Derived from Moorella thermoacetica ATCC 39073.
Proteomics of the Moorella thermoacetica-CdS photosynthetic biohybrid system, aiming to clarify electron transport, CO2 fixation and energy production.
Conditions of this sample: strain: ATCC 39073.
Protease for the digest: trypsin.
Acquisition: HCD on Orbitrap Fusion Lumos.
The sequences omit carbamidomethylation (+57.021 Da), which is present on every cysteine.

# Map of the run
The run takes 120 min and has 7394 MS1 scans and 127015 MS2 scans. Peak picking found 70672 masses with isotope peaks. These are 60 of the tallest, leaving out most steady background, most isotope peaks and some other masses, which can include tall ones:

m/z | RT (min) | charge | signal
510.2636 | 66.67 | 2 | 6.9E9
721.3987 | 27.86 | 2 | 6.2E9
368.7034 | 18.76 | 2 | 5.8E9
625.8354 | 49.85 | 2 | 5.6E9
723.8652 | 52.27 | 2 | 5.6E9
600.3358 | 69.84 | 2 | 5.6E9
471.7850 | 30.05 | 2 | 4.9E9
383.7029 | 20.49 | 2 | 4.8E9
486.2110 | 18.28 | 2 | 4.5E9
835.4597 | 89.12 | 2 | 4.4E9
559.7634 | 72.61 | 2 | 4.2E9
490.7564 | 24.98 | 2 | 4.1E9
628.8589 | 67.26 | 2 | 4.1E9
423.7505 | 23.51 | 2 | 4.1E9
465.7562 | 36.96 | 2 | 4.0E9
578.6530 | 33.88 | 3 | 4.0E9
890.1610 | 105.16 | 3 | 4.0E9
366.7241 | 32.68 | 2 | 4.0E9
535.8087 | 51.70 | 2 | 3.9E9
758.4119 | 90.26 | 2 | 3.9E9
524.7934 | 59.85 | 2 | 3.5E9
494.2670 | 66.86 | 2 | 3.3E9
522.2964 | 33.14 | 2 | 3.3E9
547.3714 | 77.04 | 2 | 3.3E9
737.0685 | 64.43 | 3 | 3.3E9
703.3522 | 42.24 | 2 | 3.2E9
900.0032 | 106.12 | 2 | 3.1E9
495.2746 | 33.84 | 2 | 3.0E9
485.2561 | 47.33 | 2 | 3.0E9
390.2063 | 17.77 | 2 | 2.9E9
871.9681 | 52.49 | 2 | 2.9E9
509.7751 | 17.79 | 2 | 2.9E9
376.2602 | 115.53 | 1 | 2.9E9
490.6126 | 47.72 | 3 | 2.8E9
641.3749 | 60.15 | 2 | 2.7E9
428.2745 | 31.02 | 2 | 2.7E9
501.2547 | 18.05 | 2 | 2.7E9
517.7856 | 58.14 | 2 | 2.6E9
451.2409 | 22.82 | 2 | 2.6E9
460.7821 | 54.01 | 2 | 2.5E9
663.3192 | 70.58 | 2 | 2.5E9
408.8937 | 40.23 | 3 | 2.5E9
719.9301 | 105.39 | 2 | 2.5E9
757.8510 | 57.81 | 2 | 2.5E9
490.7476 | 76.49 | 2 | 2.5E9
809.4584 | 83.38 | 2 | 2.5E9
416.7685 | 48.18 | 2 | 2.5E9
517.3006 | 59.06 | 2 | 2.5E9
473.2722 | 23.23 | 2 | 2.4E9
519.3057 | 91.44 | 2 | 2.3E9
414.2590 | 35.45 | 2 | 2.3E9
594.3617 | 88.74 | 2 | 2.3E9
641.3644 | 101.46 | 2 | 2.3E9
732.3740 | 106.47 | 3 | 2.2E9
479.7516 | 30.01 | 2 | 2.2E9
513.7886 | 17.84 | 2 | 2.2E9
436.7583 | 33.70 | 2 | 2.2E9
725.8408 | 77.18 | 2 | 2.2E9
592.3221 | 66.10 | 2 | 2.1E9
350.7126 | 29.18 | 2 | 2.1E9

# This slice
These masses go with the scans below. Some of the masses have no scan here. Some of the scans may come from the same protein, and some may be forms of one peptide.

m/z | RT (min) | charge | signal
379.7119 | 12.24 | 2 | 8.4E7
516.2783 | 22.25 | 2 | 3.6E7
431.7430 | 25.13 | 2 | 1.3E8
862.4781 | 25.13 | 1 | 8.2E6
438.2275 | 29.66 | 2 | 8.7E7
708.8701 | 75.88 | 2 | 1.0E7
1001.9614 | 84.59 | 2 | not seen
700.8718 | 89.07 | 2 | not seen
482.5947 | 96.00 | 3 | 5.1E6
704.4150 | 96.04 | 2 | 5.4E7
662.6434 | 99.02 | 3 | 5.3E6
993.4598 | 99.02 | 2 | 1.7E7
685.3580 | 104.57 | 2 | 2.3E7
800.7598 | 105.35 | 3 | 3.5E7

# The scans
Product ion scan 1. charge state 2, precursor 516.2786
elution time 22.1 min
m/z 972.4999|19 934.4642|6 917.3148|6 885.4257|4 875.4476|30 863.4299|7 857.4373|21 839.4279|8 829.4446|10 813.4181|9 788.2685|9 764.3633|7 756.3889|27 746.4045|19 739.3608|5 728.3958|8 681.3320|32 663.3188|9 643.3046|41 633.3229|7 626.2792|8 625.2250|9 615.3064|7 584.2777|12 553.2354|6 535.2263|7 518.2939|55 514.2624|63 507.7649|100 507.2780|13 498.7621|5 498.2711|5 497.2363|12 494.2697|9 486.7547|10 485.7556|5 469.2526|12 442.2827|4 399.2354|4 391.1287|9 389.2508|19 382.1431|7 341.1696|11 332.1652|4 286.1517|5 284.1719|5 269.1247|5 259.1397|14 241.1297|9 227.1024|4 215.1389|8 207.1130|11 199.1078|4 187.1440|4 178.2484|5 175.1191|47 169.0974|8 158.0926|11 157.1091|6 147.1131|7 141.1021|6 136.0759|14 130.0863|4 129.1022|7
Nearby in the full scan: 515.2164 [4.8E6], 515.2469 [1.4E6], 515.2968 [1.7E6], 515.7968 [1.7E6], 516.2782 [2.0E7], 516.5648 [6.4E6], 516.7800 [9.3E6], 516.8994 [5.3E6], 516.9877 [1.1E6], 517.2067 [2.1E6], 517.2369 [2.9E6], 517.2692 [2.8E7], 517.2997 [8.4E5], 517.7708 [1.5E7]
Identified fragments:
175.1191: y(1)
389.2508: y(3)
518.2939: y(4)
633.3229: y(5)
746.4045: y(6)
875.4476: y(7)
286.1517: b(2)
399.2354: b(3)
514.2624: b(4)
643.3046: b(5)
756.3889: b(6)
857.4373: b(7)
157.1091: y(1)-H2O
158.0926: y(1)-NH3
259.1397: y(2)-NH3
615.3064: y(5)-H2O
728.3958: y(6)-H2O
269.1247: b(2)-NH3
497.2363: b(4)-NH3
626.2792: b(5)-NH3
739.3608: b(6)-NH3
839.4279: b(7)-H2O
829.4446: a(7)
507.2780: precursor-H2O²⁺
507.7649: precursor-NH3²⁺
187.1440: int(LT-CO)
215.1389: int(LT)
Peptide candidates:
1) RELDELTR, probability 99%

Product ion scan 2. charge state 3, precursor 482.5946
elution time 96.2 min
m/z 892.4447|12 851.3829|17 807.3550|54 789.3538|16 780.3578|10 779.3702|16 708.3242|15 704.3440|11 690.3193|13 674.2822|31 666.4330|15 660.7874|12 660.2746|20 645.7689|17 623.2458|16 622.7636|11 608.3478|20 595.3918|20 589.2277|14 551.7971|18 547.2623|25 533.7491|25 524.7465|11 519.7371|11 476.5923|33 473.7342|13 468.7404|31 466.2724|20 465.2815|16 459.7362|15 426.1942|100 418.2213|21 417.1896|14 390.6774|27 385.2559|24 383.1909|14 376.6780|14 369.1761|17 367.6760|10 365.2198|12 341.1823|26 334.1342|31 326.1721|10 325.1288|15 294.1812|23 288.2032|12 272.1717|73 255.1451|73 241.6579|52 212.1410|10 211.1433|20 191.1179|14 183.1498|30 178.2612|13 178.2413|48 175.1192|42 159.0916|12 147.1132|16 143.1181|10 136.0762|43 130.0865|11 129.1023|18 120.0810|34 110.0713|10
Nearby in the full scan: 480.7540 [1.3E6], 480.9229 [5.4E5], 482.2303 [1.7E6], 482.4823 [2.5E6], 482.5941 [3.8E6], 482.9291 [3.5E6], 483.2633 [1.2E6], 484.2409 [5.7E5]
Identified fragments:
175.1192: y(1)
272.1717: y(2)
385.2559: y(3)
241.6579: y(4)²⁺
595.3918: y(5)
666.4330: y(6)
551.7971: y(10)²⁺
608.3478: y(11)²⁺
851.3829: b(8)
255.1451: y(2)-NH3
465.2815: y(4)-NH3
326.1721: b(3)-H2O
383.1909: b(4)-H2O
476.5923: precursor-H2O³⁺
Peptide candidates:
1) ETLGVELALPLPR, carrying a calcium ion in place of two protons (+37.947 Da) at an undetermined site, probability 90%

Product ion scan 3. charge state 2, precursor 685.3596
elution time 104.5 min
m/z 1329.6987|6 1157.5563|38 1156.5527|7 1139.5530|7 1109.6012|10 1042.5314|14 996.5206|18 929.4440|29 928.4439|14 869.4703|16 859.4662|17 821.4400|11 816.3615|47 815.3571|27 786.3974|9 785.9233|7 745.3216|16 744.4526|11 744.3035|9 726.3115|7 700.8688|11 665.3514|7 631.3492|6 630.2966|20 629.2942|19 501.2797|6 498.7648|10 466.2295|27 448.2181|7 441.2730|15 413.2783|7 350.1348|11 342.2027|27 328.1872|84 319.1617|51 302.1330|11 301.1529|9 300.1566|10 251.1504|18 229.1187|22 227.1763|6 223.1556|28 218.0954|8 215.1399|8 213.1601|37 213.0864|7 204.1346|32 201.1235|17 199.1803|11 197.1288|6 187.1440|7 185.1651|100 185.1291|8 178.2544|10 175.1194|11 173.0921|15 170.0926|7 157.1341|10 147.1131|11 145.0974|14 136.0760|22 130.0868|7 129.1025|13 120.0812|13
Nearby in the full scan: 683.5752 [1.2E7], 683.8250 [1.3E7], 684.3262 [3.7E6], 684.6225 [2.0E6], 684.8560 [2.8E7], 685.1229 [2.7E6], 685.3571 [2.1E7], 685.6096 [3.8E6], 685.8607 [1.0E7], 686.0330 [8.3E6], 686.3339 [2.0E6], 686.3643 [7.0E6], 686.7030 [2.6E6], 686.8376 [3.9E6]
Identified fragments:
175.1194: y(1)
328.1872: y(5)²⁺
1157.5563: y(9)
213.1601: b(2)
342.2027: b(3)
786.3974: b(7)
1139.5530: y(9)-H2O
185.1651: a(2)
120.0812: immonium F
136.0760: immonium Y
Peptide candidates:
1) LVEELMAYVFR, probability 85%
Looks chimeric with: TAELAAVAGYLHDIGNVVSR, charge 3, m/z 686.03; its peaks: b(2) 173.0921, b(3) 302.1330, y(6) 631.3492, y(8) 859.4662, y(9) 996.5206, y(10) 1109.6012, y(12) 1329.6987

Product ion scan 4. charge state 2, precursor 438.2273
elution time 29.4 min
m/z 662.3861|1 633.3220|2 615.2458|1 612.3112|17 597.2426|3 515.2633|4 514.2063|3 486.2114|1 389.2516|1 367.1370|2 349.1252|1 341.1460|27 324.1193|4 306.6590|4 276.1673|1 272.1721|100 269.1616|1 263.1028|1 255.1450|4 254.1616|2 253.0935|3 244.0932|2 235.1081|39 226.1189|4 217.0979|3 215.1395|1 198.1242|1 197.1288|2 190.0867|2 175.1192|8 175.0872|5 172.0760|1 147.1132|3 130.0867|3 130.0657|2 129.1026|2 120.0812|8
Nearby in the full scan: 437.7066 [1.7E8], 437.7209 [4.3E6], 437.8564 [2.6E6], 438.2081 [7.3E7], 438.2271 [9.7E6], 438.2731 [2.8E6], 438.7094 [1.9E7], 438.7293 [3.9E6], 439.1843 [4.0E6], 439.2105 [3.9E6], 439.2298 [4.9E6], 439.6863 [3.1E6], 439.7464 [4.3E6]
Relative to scan 1, the neutral mass is about 156.10 Da lighter. The peaks in common include that scan's y(1), y(3) and y(5).
Identified fragments:
175.1192: y(1)
276.1673: y(2)
389.2516: y(3)
633.3220: y(5)
215.1395: a(2)
Peptide candidates:
1) ELDELTR, probability 65%

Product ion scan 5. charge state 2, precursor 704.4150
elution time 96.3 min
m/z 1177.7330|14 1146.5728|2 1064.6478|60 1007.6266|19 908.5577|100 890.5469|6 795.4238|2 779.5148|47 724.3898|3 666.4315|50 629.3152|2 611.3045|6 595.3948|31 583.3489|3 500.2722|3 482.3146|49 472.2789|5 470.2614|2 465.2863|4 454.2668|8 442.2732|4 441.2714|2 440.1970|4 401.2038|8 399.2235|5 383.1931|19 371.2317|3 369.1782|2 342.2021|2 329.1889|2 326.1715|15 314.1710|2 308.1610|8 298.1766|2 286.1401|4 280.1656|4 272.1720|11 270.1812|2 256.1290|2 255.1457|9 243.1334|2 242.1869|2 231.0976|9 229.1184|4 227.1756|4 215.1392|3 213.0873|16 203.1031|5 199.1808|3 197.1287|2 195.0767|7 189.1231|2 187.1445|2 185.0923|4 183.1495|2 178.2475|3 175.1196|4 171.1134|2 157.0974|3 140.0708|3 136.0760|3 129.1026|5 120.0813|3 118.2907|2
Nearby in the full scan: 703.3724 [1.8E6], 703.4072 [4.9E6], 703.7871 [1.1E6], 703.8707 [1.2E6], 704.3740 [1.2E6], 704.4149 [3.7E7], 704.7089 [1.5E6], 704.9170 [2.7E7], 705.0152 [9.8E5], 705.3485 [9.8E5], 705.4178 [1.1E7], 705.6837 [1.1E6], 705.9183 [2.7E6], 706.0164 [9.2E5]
Against scan 2, this peptide measures about 37.95 Da lighter. The peaks in common include that scan's y(1), y(2), y(5) and y(6).
Identified fragments:
175.1196: y(1)
272.1720: y(2)
482.3146: y(4)
595.3948: y(5)
666.4315: y(6)
779.5148: y(7)
908.5577: y(8)
1007.6266: y(9)
1064.6478: y(10)
1177.7330: y(11)
231.0976: b(2)
401.2038: b(4)
500.2722: b(5)
629.3152: b(6)
255.1457: y(2)-NH3
465.2863: y(4)-NH3
890.5469: y(8)-H2O
213.0873: b(2)-H2O
326.1715: b(3)-H2O
383.1931: b(4)-H2O
611.3045: b(6)-H2O
724.3898: b(7)-H2O
795.4238: b(8)-H2O
203.1031: a(2)
472.2789: a(5)
129.1026: int(GV-CO)
157.0974: int(GV)
171.1134: int(LG)
187.1445: int(TL-CO)
197.1287: int(TL-H2O)
215.1392: int(TL)
229.1184: int(VE)
243.1334: int(EL)
270.1812: int(LGV)
286.1401: int(GVE)
314.1710: int(ELA)
342.2021: int(VEL)
371.2317: int(TLGV)
399.2235: int(LGVE)
Peptide candidates:
1) ETLGVELALPLPR, probability 99%

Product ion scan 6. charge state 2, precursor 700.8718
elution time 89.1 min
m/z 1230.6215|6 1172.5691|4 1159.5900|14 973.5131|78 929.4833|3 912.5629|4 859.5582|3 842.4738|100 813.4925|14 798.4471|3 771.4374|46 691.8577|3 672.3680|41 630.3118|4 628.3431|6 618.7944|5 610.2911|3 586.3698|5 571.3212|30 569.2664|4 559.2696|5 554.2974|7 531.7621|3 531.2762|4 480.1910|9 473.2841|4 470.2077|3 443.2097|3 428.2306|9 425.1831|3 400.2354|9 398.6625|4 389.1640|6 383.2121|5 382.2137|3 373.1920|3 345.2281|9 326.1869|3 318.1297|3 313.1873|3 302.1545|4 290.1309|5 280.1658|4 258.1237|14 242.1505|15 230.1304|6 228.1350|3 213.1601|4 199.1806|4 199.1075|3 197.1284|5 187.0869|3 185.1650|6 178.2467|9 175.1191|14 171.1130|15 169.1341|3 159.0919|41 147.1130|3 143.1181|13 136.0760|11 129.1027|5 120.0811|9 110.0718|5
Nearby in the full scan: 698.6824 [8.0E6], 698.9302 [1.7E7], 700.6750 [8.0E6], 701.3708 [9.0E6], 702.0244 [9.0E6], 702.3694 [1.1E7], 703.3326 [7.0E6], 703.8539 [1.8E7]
Identified fragments:
175.1191: y(1)
345.2281: y(3)
571.3212: y(5)
672.3680: y(6)
771.4374: y(7)
842.4738: y(8)
973.5131: y(9)
1159.5900: y(10)
1230.6215: y(11)
171.1130: b(2)
242.1505: b(3)
428.2306: b(4)
559.2696: b(5)
630.3118: b(6)
554.2974: y(5)-NH3
143.1181: a(2)
400.2354: a(4)
531.2762: a(5)
199.1075: int(TP)
230.1304: int(AW-CO)
258.1237: int(AW)
290.1309: int(WM-CO)
302.1545: int(MAV)
318.1297: int(WM)
389.1640: int(AWM)
159.0919: immonium W
Peptide candidates:
1) GLAWMAVTPEGIR, probability 99%

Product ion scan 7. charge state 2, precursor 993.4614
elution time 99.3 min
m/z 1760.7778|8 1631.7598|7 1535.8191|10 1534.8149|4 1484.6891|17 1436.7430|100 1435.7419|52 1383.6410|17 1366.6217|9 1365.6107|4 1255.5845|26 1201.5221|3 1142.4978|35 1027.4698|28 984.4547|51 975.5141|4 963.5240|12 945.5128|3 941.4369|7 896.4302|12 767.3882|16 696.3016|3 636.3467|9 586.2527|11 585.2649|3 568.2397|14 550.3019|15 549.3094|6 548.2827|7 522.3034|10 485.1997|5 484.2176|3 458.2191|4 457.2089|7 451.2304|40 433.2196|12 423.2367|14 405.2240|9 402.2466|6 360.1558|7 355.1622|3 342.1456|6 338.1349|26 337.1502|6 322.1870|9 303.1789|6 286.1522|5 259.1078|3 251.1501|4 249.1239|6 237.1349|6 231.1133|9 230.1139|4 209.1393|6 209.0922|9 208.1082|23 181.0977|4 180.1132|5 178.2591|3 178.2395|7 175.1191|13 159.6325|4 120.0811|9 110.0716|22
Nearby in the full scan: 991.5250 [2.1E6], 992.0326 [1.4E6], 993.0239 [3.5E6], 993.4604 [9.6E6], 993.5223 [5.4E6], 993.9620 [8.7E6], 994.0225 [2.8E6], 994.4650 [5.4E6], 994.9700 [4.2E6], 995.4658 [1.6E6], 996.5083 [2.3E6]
Identified fragments:
175.1191: y(1)
303.1789: y(2)
402.2466: y(3)
549.3094: y(4)
636.3467: y(5)
767.3882: y(6)
896.4302: y(7)
1027.4698: y(8)
1142.4978: y(9)
1255.5845: y(10)
1383.6410: y(11)
1484.6891: y(12)
1631.7598: y(13)
355.1622: b(3)
286.1522: y(2)-NH3
1366.6217: y(11)-NH3
208.1082: b(2)-H2O
209.0922: b(2)-NH3
337.1502: b(3)-H2O
338.1349: b(3)-NH3
484.2176: b(4)-H2O
485.1997: b(4)-NH3
585.2649: b(5)-H2O
586.2527: b(5)-NH3
941.4369: b(8)-H2O
1201.5221: b(10)-H2O
984.4547: precursor-H2O²⁺
230.1139: int(TQ)
231.1133: int(FT-H2O)
249.1239: int(FT)
120.0811: immonium F
Peptide candidates:
1) QPEFTQLDMEMSFVQR, probability 99%

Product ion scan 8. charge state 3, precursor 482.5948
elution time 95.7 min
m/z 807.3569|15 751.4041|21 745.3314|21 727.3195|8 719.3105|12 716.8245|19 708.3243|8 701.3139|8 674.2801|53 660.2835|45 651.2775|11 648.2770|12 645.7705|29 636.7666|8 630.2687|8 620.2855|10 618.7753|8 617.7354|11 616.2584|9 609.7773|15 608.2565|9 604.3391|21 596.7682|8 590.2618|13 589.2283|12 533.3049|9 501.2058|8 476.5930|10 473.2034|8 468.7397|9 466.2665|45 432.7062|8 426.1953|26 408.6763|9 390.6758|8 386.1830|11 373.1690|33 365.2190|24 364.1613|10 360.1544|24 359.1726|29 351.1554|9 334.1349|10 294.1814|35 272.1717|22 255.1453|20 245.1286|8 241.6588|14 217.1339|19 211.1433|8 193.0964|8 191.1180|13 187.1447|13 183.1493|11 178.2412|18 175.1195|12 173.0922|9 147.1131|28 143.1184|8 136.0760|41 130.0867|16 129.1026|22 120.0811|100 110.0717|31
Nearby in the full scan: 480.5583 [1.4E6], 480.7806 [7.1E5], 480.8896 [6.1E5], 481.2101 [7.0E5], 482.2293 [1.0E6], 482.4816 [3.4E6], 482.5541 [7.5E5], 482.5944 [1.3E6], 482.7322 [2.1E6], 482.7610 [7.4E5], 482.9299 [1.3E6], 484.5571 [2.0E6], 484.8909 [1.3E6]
Identified fragments:
175.1195: y(1)
272.1717: y(2)
241.6588: y(4)²⁺
255.1453: y(2)-NH3
476.5930: precursor-H2O³⁺
Peptide candidates:
1) ETLGVELALPLPR, carrying a calcium ion in place of two protons (+37.947 Da) at an undetermined site, probability 30%

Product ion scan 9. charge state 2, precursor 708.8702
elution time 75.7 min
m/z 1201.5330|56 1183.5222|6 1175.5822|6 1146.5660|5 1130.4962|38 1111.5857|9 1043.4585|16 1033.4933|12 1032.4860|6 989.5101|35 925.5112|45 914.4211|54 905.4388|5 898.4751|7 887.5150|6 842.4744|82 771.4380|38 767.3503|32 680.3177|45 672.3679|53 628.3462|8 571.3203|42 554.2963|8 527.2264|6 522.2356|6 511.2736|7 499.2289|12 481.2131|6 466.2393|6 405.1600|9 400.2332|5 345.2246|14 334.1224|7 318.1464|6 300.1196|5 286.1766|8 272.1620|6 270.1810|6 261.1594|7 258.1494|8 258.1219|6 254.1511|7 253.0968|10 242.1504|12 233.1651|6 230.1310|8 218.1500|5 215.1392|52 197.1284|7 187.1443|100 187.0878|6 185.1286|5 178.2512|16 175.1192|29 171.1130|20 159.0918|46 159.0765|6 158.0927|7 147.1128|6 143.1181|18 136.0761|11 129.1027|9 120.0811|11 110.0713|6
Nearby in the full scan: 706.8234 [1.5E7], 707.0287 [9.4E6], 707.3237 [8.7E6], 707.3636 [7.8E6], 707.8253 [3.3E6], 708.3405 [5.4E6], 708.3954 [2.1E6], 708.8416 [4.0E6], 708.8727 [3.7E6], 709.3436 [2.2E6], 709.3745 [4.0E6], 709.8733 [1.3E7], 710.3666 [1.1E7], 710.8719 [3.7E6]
Relative to scan 6, the neutral mass is about 16.00 Da heavier. Recurring here: scan 6's b(2), b(3), y(1), y(3), y(5), y(6), y(7) and y(8). Shifted by that mass: scan 6's y(9) to 989.5101, y(10) to 1175.5822.
Identified fragments:
175.1192: y(1)
345.2246: y(3)
571.3203: y(5)
672.3679: y(6)
771.4380: y(7)
842.4744: y(8)
989.5101: y(9)
1175.5822: y(10)
171.1130: b(2)
242.1504: b(3)
158.0927: y(1)-NH3
554.2963: y(5)-NH3
925.5112: y(9)-CH4SO
1111.5857: y(10)-CH4SO
143.1181: a(2)
254.1511: int(AVT-H2O)
272.1620: int(AVT)
318.1464: int(M(+15.99)AV)
405.1600: int(AWM(+15.99))
159.0918: immonium W
Peptide candidates:
1) GLAWM(+15.99)AVTPEGIR, probability 99%

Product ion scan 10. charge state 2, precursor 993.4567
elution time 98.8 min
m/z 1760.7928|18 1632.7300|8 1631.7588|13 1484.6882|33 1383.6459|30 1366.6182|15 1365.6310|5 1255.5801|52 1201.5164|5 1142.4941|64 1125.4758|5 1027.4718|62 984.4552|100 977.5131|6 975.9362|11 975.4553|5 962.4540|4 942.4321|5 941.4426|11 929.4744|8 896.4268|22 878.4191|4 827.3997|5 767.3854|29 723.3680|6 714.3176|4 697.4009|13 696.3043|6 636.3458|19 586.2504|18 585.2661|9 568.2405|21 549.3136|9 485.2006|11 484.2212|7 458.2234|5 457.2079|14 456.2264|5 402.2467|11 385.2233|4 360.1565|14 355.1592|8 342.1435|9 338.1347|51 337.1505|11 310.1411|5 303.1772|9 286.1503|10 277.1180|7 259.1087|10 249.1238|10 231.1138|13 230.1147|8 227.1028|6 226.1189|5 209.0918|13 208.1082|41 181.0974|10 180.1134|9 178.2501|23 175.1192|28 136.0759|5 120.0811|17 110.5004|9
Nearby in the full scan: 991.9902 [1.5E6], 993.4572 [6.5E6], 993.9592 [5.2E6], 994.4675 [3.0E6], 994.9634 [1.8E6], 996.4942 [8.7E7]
The same precursor as scan 7. The peaks in common include scan 7's y(6), y(7), y(8), y(9), y(10), y(11), y(12) and y(13).
Identified fragments:
175.1192: y(1)
303.1772: y(2)
402.2467: y(3)
549.3136: y(4)
636.3458: y(5)
767.3854: y(6)
896.4268: y(7)
1027.4718: y(8)
1142.4941: y(9)
1255.5801: y(10)
1383.6459: y(11)
1484.6882: y(12)
1631.7588: y(13)
1760.7928: y(14)
226.1189: b(2)
355.1592: b(3)
286.1503: y(2)-NH3
385.2233: y(3)-NH3
878.4191: y(7)-H2O
1125.4758: y(9)-NH3
1365.6310: y(11)-H2O
1366.6182: y(11)-NH3
208.1082: b(2)-H2O
209.0918: b(2)-NH3
337.1505: b(3)-H2O
338.1347: b(3)-NH3
484.2212: b(4)-H2O
485.2006: b(4)-NH3
585.2661: b(5)-H2O
586.2504: b(5)-NH3
714.3176: b(6)-NH3
827.3997: b(7)-NH3
941.4426: b(8)-H2O
942.4321: b(8)-NH3
1201.5164: b(10)-H2O
984.4552: precursor-H2O²⁺
227.1028: int(PE)
230.1147: int(TQ)
231.1138: int(FT-H2O)
249.1238: int(FT)
259.1087: int(EF-H2O)
277.1180: int(EF)
360.1565: int(LDM)
458.2234: int(TQLD)
120.0811: immonium F
Peptide candidates:
1) QPEFTQLDMEMSFVQR, probability 99%

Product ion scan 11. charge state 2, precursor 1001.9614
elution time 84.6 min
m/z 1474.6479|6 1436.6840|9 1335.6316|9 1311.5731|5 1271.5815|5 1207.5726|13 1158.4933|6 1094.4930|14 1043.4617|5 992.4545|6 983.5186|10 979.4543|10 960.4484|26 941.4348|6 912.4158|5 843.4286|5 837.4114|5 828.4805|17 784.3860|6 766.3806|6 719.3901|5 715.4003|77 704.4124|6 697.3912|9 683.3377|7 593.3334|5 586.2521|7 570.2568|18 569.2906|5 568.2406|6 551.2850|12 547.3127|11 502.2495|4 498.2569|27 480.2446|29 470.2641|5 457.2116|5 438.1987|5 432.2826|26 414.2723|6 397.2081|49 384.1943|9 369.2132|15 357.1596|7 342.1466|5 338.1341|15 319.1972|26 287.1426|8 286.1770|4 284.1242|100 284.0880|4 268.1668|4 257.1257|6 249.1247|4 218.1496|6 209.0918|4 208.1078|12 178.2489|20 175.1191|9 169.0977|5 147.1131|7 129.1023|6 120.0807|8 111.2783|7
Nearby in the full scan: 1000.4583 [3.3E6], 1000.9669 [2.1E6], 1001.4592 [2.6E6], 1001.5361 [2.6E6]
Identified fragments:
175.1191: y(1)
912.4158: y(7)
1043.4617: y(8)
1158.4933: y(9)
1271.5815: y(10)
1094.4930: y(9)-CH4SO
1207.5726: y(10)-CH4SO
1335.6316: y(11)-CH4SO
1436.6840: y(12)-CH4SO
208.1078: b(2)-H2O
209.0918: b(2)-NH3
338.1341: b(3)-NH3
586.2521: b(5)-NH3
941.4348: b(8)-H2O
992.4545: precursor-H2O²⁺
120.0807: immonium F
Peptide candidates:
1) QPEFTQLDMEM(+15.99)SFVQR picked at isotope +1, probability 75%
2) QPEFTQLDM(+15.99)EMSFVQR picked at isotope +1, probability 10%
The peaks do not settle the modification site.

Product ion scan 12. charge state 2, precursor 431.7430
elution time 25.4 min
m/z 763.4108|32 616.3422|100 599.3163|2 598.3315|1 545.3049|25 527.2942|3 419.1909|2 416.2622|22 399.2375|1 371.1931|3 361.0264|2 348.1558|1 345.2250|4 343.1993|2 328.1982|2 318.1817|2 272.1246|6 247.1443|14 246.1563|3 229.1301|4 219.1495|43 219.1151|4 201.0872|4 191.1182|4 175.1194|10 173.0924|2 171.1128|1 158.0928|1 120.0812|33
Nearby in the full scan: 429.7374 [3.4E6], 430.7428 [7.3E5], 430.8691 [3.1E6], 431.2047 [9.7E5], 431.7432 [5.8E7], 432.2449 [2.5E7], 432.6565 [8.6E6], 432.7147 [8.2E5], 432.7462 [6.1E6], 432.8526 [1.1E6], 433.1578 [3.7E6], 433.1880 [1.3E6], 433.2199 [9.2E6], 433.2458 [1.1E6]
Identified fragments:
175.1194: y(1)
246.1563: y(2)
345.2250: y(3)
416.2622: y(4)
545.3049: y(5)
616.3422: y(6)
763.4108: y(7)
247.1443: b(2)
318.1817: b(3)
158.0928: y(1)-NH3
328.1982: y(3)-NH3
399.2375: y(4)-NH3
527.2942: y(5)-H2O
598.3315: y(6)-H2O
599.3163: b(6)-H2O
219.1495: a(2)
171.1128: int(AV)
173.0924: int(AE-CO)
191.1182: int(FA-CO)
201.0872: int(AE)
219.1151: int(FA)
272.1246: int(AEA)
348.1558: int(FAE)
371.1931: int(AEAV)
419.1909: int(FAEA)
120.0812: immonium F
Peptide candidates:
1) VFAEAVAR, probability 99%

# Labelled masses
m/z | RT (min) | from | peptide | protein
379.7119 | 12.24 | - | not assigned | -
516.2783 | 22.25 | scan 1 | RELDELTR | aspS
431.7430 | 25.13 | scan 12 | VFAEAVAR | aspS
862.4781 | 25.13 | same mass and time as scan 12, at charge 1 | VFAEAVAR | aspS
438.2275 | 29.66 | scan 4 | ELDELTR (uncertain) | aspS, if the peptide is right
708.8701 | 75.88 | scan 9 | GLAWM(+15.99)AVTPEGIR | aspS
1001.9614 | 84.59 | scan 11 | QPEFTQLDMEM(+15.99)SFVQR picked at isotope +1 (site uncertain) | aspS
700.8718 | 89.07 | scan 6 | GLAWMAVTPEGIR | aspS
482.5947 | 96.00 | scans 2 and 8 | ETLGVELALPLPR, carrying a calcium ion in place of two protons (+37.947 Da) at an undetermined site | aspS
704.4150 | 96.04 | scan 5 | ETLGVELALPLPR | aspS
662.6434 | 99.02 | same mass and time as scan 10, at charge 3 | QPEFTQLDMEMSFVQR | aspS
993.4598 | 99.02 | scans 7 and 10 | QPEFTQLDMEMSFVQR | aspS
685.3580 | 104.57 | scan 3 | LVEELMAYVFR | aspS
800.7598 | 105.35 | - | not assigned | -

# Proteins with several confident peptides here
- Scans 1, 2, 3, 5, 6, 7, 9, 10, 11 and 12: 6 peptides of Aspartate--tRNA(Asp/Asn) ligase (aspS, Q2RHW1). These scans cover residues 238-253, 259-282, 319-326, 344-351 and 360-372 of its 600 residues. Scans 4 and 8 may belong here too.